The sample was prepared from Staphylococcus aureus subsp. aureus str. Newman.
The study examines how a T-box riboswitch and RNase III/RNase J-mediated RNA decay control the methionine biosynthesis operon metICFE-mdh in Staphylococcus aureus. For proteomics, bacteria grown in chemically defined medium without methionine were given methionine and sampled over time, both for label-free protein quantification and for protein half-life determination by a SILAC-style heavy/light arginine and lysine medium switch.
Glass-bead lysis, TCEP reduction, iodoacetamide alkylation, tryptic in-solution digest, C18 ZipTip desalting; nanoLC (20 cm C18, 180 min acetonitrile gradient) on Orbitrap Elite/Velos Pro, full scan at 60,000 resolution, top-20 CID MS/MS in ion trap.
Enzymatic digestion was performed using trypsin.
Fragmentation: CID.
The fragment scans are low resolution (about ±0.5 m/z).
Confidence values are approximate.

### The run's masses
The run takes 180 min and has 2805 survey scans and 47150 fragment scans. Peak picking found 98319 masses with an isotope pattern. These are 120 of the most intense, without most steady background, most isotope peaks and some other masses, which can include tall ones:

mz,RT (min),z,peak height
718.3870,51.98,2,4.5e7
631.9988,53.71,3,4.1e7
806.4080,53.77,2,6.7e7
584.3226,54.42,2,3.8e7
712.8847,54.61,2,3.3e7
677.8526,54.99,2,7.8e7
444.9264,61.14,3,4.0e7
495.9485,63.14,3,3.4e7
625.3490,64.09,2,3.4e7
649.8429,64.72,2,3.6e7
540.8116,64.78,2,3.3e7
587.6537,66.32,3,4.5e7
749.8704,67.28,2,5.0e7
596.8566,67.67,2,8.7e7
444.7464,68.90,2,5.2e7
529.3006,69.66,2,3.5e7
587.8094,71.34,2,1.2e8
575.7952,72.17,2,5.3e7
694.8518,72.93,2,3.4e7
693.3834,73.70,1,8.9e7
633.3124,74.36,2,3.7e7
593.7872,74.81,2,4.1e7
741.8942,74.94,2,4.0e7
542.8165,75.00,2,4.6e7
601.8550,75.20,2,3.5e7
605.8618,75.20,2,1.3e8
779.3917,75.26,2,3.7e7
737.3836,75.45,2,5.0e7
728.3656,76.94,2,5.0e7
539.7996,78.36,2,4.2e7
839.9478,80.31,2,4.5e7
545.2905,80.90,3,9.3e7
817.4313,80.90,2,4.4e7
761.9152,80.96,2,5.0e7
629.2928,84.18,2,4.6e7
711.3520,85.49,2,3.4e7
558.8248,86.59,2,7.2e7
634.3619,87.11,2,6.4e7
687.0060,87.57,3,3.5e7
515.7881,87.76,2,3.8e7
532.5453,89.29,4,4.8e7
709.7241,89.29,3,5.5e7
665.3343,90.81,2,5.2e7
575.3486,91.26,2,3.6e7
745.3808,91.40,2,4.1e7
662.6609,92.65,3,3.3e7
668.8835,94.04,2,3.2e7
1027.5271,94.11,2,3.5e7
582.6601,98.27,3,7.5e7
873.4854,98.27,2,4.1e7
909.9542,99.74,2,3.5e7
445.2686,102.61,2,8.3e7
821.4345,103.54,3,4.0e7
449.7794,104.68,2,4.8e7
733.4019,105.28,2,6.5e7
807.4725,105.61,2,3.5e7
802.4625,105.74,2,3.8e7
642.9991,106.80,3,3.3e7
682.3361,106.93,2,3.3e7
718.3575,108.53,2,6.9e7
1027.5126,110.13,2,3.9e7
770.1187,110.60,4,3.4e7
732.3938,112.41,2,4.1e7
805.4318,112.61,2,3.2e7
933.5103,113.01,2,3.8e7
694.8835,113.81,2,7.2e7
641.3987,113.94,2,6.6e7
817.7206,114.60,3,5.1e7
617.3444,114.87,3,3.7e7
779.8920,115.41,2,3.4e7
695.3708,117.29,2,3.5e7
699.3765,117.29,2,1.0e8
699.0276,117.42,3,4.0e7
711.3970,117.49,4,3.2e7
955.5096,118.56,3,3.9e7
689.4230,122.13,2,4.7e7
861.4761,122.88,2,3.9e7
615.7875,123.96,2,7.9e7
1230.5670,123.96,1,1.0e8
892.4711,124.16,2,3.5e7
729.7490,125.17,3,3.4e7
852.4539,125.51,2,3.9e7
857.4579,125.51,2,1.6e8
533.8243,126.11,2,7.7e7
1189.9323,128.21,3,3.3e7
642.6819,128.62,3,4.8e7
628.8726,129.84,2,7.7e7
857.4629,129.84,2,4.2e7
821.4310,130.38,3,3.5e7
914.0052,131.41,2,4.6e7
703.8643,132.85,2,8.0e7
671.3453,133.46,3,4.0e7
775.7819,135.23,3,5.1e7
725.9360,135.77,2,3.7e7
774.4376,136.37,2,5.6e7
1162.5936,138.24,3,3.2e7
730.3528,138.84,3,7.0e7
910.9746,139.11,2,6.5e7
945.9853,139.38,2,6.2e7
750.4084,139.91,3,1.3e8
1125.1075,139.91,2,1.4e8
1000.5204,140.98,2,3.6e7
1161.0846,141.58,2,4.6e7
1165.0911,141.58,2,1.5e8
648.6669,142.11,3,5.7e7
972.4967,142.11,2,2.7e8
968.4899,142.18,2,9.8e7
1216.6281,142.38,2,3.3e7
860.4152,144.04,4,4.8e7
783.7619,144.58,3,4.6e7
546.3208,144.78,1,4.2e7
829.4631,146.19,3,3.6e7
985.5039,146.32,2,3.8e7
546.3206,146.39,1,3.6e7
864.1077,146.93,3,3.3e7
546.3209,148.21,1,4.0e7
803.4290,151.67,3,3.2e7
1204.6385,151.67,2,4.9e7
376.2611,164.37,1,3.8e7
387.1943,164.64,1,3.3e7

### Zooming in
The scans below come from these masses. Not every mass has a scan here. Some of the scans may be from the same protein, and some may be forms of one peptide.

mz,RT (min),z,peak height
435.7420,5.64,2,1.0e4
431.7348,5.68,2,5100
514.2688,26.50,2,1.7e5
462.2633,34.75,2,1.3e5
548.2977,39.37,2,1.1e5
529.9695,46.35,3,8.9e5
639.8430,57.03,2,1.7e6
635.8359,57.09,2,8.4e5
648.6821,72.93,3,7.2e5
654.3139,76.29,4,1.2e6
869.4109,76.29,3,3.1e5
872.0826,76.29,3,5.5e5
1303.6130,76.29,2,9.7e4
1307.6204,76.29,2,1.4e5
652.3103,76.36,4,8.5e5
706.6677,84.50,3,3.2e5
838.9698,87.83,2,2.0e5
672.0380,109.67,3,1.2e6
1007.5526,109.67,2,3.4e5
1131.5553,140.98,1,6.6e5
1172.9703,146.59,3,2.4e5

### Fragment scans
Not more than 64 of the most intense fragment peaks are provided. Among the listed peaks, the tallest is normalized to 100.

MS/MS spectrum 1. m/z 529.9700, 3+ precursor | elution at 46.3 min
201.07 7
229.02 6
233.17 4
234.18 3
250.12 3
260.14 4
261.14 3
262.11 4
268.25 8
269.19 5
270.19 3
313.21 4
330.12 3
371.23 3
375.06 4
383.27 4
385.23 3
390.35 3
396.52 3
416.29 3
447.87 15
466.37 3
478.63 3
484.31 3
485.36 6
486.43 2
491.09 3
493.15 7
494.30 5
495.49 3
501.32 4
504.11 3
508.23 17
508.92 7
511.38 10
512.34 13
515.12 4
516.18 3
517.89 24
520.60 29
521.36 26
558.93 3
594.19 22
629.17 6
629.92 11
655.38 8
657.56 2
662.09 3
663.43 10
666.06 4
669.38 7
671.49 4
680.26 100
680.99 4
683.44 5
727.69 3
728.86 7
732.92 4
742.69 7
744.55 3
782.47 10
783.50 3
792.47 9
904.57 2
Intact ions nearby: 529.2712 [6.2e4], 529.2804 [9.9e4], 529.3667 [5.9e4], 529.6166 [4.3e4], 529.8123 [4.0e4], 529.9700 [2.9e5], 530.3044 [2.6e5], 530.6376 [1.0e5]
Call: DLTAPTAVK[Label:13C(6)15N(2)]PTTSAAK[Label:13C(6)15N(2)]
Match probability: 0.75
From: Bifunctional autolysin (atl, P0C5Z8), if the peptide is right
Explained peaks: y14++ at 680.26 | b12-H2O++ or y12++ at 594.19 | y13++ at 629.92 | y5 at 485.36 | b2 at 229.02 | y7 at 683.44 | b4-H2O at 383.27 | b3 at 330.12 | y5 iso1 at 486.43

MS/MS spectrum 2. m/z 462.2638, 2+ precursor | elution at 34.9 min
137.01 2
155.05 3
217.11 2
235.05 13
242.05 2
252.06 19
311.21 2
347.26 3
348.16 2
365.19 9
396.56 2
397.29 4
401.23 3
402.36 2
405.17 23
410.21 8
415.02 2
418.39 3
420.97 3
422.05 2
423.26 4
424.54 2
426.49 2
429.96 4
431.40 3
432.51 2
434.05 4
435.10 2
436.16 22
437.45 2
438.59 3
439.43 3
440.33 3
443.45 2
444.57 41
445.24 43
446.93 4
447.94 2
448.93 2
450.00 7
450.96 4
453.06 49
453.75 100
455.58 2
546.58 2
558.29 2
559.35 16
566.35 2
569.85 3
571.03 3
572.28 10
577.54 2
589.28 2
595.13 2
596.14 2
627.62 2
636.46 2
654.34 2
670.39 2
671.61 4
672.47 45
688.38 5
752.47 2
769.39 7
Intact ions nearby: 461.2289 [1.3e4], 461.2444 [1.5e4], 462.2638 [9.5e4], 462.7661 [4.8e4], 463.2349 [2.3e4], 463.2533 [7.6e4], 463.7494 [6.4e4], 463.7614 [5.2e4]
Call: NHLTFGVK[Label:13C(6)15N(2)]
Match probability: 0.99
From: nitric oxide dioxygenase (NWMN_0175, A0A0H3K6G1)
Explained peaks: p-H2O++ at 453.06 | y6 at 672.47 | y7++ at 405.17 | b2 at 252.06 | y5 at 559.35 | b2-NH3 at 235.05 | b3 at 365.19 | b7 at 769.39 | y1 at 155.05 | b3-H2O at 347.26 | b6 at 670.39 | y3 at 311.21

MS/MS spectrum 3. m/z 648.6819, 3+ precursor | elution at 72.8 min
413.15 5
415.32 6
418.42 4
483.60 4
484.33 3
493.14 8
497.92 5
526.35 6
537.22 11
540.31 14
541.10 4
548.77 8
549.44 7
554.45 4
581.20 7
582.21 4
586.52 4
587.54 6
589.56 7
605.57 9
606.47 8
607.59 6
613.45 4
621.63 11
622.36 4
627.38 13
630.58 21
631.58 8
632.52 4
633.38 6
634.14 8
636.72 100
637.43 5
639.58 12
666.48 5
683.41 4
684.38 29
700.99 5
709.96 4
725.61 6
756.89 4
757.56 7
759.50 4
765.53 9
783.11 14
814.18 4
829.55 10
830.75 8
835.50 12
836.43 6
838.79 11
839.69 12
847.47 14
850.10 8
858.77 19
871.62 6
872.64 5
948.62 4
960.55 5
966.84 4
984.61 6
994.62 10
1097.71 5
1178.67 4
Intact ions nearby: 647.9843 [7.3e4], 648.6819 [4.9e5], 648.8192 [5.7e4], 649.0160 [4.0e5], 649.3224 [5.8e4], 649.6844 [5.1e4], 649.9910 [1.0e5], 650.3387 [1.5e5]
Call: QVSVGK[Label:13C(6)15N(2)]DVYLYGTINNR[Label:13C(6)15N(4)]
Match probability: 0.99
From: Bifunctional autolysin (atl, P0C5Z8)
Explained peaks: y6 at 684.38 | y15++ at 858.77 | y7 at 847.47 | b10-H2O++ at 540.31 | y5 at 627.38 | y7-H2O at 829.55 | b9++ at 493.14 | y15-H2O++ at 850.10 | b10++ at 549.44 | b9 at 984.61 | y4 at 526.35 | y8 at 960.55 | b10 at 1097.71 | y3 at 413.15 | b13++ at 709.96

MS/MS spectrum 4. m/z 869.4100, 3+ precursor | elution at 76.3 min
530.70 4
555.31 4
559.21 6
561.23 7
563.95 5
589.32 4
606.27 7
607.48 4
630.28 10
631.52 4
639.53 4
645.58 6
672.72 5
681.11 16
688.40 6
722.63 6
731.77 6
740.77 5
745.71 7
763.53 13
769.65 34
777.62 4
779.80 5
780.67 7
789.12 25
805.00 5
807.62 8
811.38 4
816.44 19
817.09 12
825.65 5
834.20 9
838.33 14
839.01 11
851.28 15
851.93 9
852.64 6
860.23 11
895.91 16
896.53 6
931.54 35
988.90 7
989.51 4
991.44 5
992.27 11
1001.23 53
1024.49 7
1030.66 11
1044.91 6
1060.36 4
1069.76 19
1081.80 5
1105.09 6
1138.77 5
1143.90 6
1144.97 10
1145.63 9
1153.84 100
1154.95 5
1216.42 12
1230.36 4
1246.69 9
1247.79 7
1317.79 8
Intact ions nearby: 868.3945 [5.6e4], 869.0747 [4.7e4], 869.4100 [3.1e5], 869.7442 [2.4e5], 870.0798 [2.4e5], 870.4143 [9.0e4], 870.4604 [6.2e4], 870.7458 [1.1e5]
Call: WNPAHPGTHQYATDVDWANINAK
Match probability: 0.99
From: Bifunctional autolysin (atl, P0C5Z8)
Explained peaks: y21++ at 1153.84 | y18++ at 1001.23 | y8 at 931.54 | y21+++ at 769.65 | b14++ at 789.12 | y7 at 816.44 | y19++ at 1069.76 | b12++ at 681.11 | b16++ at 895.91 | b15++ at 838.33 | y9 at 1030.66 | y18-H2O++ at 992.27 | y6 at 630.28 | y10 at 1145.63 | y11 at 1246.69 | y12 at 1317.79 | b5 at 606.27 | b18++ at 1024.49 | y11 iso1 at 1247.79 | b11++ at 645.58 | y20++ at 1105.09 | y14++ at 805.00 | b5-NH3 at 589.32

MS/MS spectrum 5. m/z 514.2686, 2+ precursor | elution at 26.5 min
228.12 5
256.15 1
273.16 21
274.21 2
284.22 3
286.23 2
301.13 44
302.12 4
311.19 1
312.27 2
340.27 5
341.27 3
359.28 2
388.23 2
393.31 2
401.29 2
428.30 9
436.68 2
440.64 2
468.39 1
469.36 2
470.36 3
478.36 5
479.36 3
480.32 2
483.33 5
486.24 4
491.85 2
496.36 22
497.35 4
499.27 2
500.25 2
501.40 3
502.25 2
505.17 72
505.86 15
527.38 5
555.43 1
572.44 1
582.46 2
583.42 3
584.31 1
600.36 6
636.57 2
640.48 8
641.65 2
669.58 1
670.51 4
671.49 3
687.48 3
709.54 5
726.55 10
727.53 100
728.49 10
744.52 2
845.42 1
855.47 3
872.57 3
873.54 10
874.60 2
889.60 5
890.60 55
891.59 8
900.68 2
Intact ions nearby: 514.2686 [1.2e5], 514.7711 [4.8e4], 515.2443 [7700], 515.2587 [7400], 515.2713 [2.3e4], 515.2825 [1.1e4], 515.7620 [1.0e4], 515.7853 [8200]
Call: HYSIVSGEK[Label:13C(6)15N(2)]
Match probability: 0.99
From: nitric oxide dioxygenase (NWMN_0175, A0A0H3K6G1)
Explained peaks: y7 at 727.53 | p-H2O++ at 505.17 | y8 at 890.60 | b2 at 301.13 | a2 at 273.16 | b8 at 873.54 | y7 iso1 at 728.49 | b7-H2O at 726.55 | y4 at 428.30 | y8 iso1 at 891.59 | y6 at 640.48 | b5 at 600.36 | y5 at 527.38 | y7-H2O at 709.54 | b4-H2O at 483.33 | b8-H2O at 855.47 | y3 at 341.27 | b4 at 501.40 | y2 at 284.22 | y8-H2O at 872.57 | b6 at 687.48 | b7 at 744.52 | b3 at 388.23 | y6 iso1 at 641.65 | b8 iso1 at 874.60

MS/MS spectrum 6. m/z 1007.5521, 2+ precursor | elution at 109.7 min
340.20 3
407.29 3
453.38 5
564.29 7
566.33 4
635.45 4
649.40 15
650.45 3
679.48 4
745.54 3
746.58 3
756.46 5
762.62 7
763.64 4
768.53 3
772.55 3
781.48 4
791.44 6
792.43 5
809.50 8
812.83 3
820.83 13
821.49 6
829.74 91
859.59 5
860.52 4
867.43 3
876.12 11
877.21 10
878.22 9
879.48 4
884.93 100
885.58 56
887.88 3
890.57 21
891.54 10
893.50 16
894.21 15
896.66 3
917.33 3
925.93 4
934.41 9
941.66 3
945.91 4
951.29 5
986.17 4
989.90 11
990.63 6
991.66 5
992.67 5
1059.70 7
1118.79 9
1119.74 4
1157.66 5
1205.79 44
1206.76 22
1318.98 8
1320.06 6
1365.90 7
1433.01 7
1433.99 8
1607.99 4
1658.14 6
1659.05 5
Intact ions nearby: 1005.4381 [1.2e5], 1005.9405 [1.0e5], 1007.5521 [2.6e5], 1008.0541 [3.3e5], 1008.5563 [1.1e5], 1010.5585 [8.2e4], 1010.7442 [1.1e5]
Call: LDQPQNISIDKINQFLK
Match probability: 0.99
From: Bifunctional autolysin (atl, P0C5Z8)
Explained peaks: y15-H2O++ at 884.93 | y14++ at 829.74 | y10 at 1205.79 | y10 iso1 at 1206.76 | y7 at 890.57 | y15++ at 893.50 | y5 at 649.40 | y14-H2O++ at 820.83 | y7 iso1 at 891.54 | y9 at 1118.79 | b7 at 809.50 | y11 at 1318.98 | b12 at 1365.90 | y6 at 762.62 | b5-H2O at 564.29 | y12 at 1433.01 | y11 iso1 at 1320.06 | y14 at 1658.14 | b7-H2O at 791.44 | y14 iso1 at 1659.05 | b9-NH3 at 992.67 | y16++ at 951.29 | b8-NH3 at 879.48 | y9 iso1 at 1119.74 | b14 at 1607.99 | y6 iso1 at 763.64 | b6-NH3 at 679.48 | b8 at 896.66 | y6-NH3 at 745.54 | b3-NH3 at 340.20 | y3 at 407.29 | y5 iso1 at 650.45

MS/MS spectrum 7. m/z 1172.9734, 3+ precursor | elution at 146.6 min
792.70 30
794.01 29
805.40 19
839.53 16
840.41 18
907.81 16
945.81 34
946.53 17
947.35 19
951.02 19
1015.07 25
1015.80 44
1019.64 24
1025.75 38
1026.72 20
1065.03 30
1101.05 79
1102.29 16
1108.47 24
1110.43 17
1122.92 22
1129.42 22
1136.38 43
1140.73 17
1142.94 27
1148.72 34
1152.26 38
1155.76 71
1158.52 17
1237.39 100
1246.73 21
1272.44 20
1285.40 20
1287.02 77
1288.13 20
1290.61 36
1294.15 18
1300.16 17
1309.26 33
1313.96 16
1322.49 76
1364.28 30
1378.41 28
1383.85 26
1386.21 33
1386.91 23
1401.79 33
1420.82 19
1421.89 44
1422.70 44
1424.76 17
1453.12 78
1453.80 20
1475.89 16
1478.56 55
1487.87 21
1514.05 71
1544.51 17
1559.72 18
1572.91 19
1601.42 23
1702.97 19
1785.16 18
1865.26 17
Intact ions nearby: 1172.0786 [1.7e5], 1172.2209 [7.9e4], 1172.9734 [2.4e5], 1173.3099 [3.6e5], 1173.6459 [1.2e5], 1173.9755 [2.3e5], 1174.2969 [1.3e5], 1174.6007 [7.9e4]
Call: GMQSSALAQAVMAAAVNIDNLSVIK[Label:13C(6)15N(2)]PVIMPVAYK[Label:13C(6)15N(2)]
Match probability: 0.90
From: nitric oxide dioxygenase (NWMN_0175, A0A0H3K6G1)
Explained peaks: y23++ at 1237.39 | y20++ at 1101.05 | y24++ at 1287.02 | y25++ at 1322.49 | y29++ at 1514.05 | y28++ at 1478.56 | y27++ at 1421.89 | y18++ at 1015.80 | y21++ at 1136.38 | y9 at 1025.75 | y26++ at 1386.21 | b17-H2O++ at 792.70 | y19++ at 1065.03 | b13 or b25++ at 1246.73 | b16 at 1487.87 | y9 iso1 at 1026.72 | y32+++ at 1110.43 | b12-NH3 at 1158.52

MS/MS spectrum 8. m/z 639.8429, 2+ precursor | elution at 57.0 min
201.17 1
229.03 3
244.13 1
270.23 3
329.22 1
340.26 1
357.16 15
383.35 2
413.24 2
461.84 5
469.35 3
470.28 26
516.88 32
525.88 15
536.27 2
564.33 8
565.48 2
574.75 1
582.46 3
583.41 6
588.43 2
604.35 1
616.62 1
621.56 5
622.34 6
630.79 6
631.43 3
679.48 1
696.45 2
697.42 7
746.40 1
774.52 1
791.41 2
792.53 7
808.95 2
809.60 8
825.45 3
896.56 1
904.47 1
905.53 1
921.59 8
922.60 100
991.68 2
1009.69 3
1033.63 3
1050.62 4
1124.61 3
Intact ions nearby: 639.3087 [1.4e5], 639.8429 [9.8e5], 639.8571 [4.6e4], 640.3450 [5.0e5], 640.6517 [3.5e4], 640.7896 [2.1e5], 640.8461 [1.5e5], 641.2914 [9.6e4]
Against scan 6, this peptide measures about 735.42 Da lighter. Shared peaks include that scan's b7. Moved by the same mass, divided by the ion's charge: scan 6's y10 to 470.28 (y4 here), y11 to 583.41 (y5 here), y12 to 697.42 (y6 here), y14 to 922.60 (y8 here), y14++ to 461.84 (y8++ here).
Call: LDQPQNISIDK[Label:13C(6)15N(2)]
Match probability: 0.99
From: Bifunctional autolysin (atl, P0C5Z8)
Explained peaks: y8 at 922.60 | y9-H2O++ at 516.88 | y4 at 470.28 | y9++ at 525.88 | b3 at 357.16 | b5-H2O at 564.33 | b7 at 809.60 | y6 at 697.42 | b7-NH3 at 792.53 | p-H2O++ at 630.79 | y5 at 583.41 | y8++ at 461.84 | y9 at 1050.62 | y7 at 825.45 | b10 at 1124.61 | y9-NH3 at 1033.63 | b9 at 1009.69 | b2 at 229.03 | b5 at 582.46 | y2 at 270.23 | y7++ at 413.24 | b6 at 696.45 | b9-H2O at 991.68 | b7-H2O at 791.41 | a3 at 329.22 | a2 at 201.17

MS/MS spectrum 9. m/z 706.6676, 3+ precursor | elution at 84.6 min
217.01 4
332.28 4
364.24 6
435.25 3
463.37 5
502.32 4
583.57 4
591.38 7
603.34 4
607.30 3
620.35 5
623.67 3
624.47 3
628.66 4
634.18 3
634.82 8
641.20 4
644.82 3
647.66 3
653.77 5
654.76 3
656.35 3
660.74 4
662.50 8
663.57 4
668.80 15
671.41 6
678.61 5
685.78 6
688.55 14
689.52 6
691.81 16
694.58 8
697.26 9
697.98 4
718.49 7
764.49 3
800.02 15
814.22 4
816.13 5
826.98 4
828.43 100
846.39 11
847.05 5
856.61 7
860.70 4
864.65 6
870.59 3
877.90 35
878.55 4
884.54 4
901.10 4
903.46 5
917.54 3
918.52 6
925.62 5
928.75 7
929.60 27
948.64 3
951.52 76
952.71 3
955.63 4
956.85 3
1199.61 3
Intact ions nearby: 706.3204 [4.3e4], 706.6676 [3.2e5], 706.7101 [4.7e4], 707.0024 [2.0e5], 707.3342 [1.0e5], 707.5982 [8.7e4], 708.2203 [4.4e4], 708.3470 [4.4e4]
Call: SEFVGYVMQNPNHMISEK[Label:13C(6)15N(2)]
Match probability: 0.90
From: Putative ABC transporter ATP-binding protein SAV2684 (SAV2684, Q99QV7)
Explained peaks: y14++ at 828.43 | y16++ at 951.52 | y15++ at 877.90 | y11++ at 668.80 | y13++ at 800.02 | y12++ at 718.49 | b3 at 364.24 | b4 at 463.37 | y10++ at 603.34 | b2 at 217.01 | b5-H2O at 502.32

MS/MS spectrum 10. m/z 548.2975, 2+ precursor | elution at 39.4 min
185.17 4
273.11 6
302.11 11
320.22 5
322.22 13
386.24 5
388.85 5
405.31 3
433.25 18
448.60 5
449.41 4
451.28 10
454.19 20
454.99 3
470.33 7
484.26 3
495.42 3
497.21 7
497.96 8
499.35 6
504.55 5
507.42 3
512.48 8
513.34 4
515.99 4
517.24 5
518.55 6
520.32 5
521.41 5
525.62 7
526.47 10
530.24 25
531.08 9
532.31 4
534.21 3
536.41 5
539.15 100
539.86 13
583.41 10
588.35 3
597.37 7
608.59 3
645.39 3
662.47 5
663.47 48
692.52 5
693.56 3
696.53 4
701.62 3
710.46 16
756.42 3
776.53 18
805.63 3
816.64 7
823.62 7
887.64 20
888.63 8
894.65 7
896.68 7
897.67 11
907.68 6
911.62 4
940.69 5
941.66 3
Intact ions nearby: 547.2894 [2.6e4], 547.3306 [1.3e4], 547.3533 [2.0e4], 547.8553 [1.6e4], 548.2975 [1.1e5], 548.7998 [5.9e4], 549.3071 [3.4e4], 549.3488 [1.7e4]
Call: STMIIVEHR[Label:13C(6)15N(4)]
Match probability: 0.99
From: Putative ABC transporter ATP-binding protein SAV2684 (SAV2684, Q99QV7)
Explained peaks: p-H2O++ at 539.15 | y5 at 663.47 | y7++ at 454.19 | b4 at 433.25 | y6 at 776.53 | y2 at 322.22 | b3-H2O at 302.11 | y3 at 451.28 | b3 at 320.22 | y1 at 185.17 | b8 at 911.62 | b7-H2O at 756.42

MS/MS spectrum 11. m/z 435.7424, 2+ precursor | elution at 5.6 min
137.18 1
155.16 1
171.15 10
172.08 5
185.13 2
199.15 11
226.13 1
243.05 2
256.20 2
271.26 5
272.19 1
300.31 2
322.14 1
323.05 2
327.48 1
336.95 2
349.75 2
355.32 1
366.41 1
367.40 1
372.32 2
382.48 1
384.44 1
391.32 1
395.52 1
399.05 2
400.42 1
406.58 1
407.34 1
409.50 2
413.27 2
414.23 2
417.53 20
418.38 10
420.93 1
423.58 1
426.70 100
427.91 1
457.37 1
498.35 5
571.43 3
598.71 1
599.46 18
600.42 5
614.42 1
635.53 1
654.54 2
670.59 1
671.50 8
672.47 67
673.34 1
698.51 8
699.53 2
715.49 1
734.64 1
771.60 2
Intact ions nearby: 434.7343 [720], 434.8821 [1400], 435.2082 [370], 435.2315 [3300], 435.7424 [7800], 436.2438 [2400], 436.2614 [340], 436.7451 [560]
Call: VVTNSNTK[Label:13C(6)15N(2)]
Match probability: 0.99
From: Bifunctional autolysin (atl, P0C5Z8)
Explained peaks: p-H2O++ at 426.70 | y6 at 672.47 | b2 at 199.15 | a2 at 171.15 | b7-H2O at 698.51 | y5 at 571.43 | y7 at 771.60 | y6 iso1 at 673.34

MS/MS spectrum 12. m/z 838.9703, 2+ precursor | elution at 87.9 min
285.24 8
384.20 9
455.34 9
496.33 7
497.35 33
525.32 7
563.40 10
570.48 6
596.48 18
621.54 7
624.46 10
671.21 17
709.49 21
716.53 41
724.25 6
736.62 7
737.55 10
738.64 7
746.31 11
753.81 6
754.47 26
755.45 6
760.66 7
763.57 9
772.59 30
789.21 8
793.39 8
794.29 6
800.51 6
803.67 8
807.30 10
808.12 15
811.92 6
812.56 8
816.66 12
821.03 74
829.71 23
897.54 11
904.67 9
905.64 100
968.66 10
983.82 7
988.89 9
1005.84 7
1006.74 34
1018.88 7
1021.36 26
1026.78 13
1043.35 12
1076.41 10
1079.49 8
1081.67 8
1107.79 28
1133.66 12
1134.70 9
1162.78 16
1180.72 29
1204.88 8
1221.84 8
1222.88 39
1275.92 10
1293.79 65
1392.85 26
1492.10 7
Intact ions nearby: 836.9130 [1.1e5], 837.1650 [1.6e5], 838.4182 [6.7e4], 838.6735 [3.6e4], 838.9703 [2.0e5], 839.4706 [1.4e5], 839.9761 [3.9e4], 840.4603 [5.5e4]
Call: GQVVADTTPVLVLNDK[Label:13C(6)15N(2)]
Match probability: 0.99
From: a variant or close relative of Putative ABC transporter ATP-binding protein SAV2684 (SAV2684, Q99QV7)
Explained peaks: y8 at 905.64 | y12 at 1293.79 | y11 at 1222.88 | y9 at 1006.74 | y4 at 497.35 | b8 at 772.59 | b12 at 1180.72 | y10 at 1107.79 | y13 at 1392.85 | b8-H2O at 754.47 | y6 at 709.49 | y5 at 596.48 | b12-H2O at 1162.78 | y14-H2O++ at 737.55 | b10 at 968.66 | y3 or b4 at 384.20 | b5 at 455.34 | b3 at 285.24 | b11 at 1081.67 | y14 at 1492.10 | b6 at 570.48

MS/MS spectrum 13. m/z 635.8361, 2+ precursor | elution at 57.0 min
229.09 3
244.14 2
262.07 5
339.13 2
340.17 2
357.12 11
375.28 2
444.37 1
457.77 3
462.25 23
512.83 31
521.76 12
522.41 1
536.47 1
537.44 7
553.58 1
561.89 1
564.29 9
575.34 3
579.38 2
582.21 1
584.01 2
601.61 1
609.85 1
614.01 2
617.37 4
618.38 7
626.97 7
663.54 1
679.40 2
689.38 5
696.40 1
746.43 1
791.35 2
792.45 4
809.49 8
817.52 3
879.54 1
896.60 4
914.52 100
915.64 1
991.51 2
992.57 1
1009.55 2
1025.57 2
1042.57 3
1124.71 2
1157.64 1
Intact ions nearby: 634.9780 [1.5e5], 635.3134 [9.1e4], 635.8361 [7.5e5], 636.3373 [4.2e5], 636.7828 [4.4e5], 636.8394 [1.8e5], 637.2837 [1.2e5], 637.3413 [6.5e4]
Relative to scan 8, this peptide measures about 8.01 Da lighter. Recurring here: scan 8's b2, b3, b7 and b9. Moved by the same mass: scan 8's y2 to 262.07, y4 to 462.25, y5 to 575.34, y6 to 689.38, y7 to 817.52.
Call: LDQPQNISIDK
Match probability: 0.99
From: Bifunctional autolysin (atl, P0C5Z8)
Explained peaks: y8 at 914.52 | y9-H2O++ at 512.83 | y4 at 462.25 | y9++ at 521.76 | b3 at 357.12 | b5-H2O at 564.29 | b7 at 809.49 | p-H2O++ at 626.97 | y6 at 689.38 | y2 at 262.07 | b7-NH3 at 792.45 | y5 at 575.34 | y8++ at 457.77 | b2 at 229.09 | y9 at 1042.57 | y7 at 817.52 | b9 at 1009.55 | y2-H2O at 244.14 | b7-H2O at 791.35 | y3 at 375.28 | y8 iso1 at 915.64

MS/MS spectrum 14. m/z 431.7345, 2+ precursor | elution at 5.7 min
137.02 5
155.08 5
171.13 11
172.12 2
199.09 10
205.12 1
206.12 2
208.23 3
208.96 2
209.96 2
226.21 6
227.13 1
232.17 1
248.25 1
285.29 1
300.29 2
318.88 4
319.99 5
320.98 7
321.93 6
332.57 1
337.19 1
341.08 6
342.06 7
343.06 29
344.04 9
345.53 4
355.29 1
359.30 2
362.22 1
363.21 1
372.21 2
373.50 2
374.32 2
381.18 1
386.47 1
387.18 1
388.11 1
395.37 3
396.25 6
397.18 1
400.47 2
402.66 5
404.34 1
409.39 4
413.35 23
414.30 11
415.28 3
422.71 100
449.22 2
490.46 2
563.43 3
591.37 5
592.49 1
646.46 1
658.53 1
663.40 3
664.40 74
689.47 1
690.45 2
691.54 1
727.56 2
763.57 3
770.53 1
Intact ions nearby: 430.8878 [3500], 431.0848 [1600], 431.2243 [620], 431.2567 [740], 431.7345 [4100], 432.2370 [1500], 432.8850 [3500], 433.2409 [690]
Compared with scan 11, this peptide measures about 8.02 Da lighter. The peaks in common include scan 11's b2. Moved by the same mass: that scan's y5 to 563.43, y6 to 664.40, y7 to 763.57.
Call: VVTNSNTK
Match probability: 0.98
From: Bifunctional autolysin (atl, P0C5Z8)
Explained peaks: p-H2O++ at 422.71 | y6 at 664.40 | a2 at 171.13 | b2 at 199.09 | b4-H2O at 396.25 | y5 at 563.43 | y7 at 763.57 | y4 at 449.22

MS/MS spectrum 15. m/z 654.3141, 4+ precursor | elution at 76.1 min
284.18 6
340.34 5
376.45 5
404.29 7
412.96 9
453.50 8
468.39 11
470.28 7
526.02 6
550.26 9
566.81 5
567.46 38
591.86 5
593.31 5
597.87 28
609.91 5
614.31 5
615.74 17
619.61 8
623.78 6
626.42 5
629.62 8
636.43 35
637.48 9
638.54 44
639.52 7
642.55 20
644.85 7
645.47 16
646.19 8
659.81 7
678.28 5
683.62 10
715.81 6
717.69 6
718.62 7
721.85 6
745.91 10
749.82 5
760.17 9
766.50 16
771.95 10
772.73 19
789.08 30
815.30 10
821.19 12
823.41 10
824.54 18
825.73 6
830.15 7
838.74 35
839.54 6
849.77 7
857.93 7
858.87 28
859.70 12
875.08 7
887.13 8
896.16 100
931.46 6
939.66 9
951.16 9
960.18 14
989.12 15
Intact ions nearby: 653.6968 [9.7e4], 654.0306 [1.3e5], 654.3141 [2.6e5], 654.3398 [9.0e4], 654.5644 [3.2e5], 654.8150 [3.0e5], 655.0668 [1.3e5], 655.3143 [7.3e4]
Compared with scan 4, this peptide measures about 8.02 Da heavier. The peaks in common include that scan's b11++, b14++, b15++ and b16++. Moved by the same mass: scan 4's y6 to 638.54, y7 to 824.54, y8 to 939.66.
Call: WNPAHPGTHQYATDVDWANINAK[Label:13C(6)15N(2)]
Match probability: 0.99
From: Bifunctional autolysin (atl, P0C5Z8)
Explained peaks: b16++ at 896.16 | y6 at 638.54 | y5 at 567.46 | b11-H2O++ at 636.43 | b15++ at 838.74 | b14++ at 789.08 | b16+++ at 597.87 | y7 at 824.54 | b11++ at 645.47 | b17++ at 989.12 | b18+++ at 683.62 | y7++ at 412.96 | y8 at 939.66 | y4 at 453.50 | b16-H2O++ at 887.13 | y6 iso1 at 639.52 | y7 iso1 at 825.73 | y3 at 340.34

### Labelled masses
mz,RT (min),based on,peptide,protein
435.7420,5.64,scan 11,VVTNSNTK[Label:13C(6)15N(2)],atl
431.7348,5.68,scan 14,VVTNSNTK,atl
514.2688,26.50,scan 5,HYSIVSGEK[Label:13C(6)15N(2)],nitric oxide dioxygenase (A0A0H3K6G1)
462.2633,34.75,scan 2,NHLTFGVK[Label:13C(6)15N(2)],nitric oxide dioxygenase (A0A0H3K6G1)
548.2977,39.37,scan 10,STMIIVEHR[Label:13C(6)15N(4)],SAV2684
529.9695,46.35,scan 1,DLTAPTAVK[Label:13C(6)15N(2)]PTTSAAK[Label:13C(6)15N(2)] (uncertain),"atl, if the peptide is right"
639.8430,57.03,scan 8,LDQPQNISIDK[Label:13C(6)15N(2)],atl
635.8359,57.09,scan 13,LDQPQNISIDK,atl
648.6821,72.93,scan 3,QVSVGK[Label:13C(6)15N(2)]DVYLYGTINNR[Label:13C(6)15N(4)],atl
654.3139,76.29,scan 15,WNPAHPGTHQYATDVDWANINAK[Label:13C(6)15N(2)],atl
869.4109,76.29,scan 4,WNPAHPGTHQYATDVDWANINAK,atl
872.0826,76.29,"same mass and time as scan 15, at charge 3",WNPAHPGTHQYATDVDWANINAK[Label:13C(6)15N(2)],atl
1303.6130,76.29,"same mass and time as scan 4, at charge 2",WNPAHPGTHQYATDVDWANINAK,atl
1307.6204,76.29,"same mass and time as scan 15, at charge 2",WNPAHPGTHQYATDVDWANINAK[Label:13C(6)15N(2)],atl
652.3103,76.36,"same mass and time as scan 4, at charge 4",WNPAHPGTHQYATDVDWANINAK,atl
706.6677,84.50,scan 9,SEFVGYVMQNPNHMISEK[Label:13C(6)15N(2)],SAV2684
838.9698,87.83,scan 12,GQVVADTTPVLVLNDK[Label:13C(6)15N(2)],a variant or close relative of SAV2684
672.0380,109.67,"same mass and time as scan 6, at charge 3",LDQPQNISIDKINQFLK,atl
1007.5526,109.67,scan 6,LDQPQNISIDKINQFLK,atl
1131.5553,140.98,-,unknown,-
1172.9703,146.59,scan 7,GMQSSALAQAVMAAAVNIDNLSVIK[Label:13C(6)15N(2)]PVIMPVAYK[Label:13C(6)15N(2)],nitric oxide dioxygenase (A0A0H3K6G1)

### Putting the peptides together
- Scans 2, 5 and 7: 3 peptides of nitric oxide dioxygenase (NWMN_0175, A0A0H3K6G1). These scans cover residues 51-84 and 201-217 of its 381 residues.
- Scans 3, 4, 6, 8, 11, 13, 14 and 15: 5 peptides of Bifunctional autolysin (atl, P0C5Z8). These scans cover residues 905-921, 1078-1094, 1146-1153 and 1211-1233 of its 1255 residues. Scan 1 may belong here too.
- Scans 9, 10 and 12: 3 peptides of Putative ABC transporter ATP-binding protein SAV2684 (SAV2684, Q99QV7) or of its close relatives.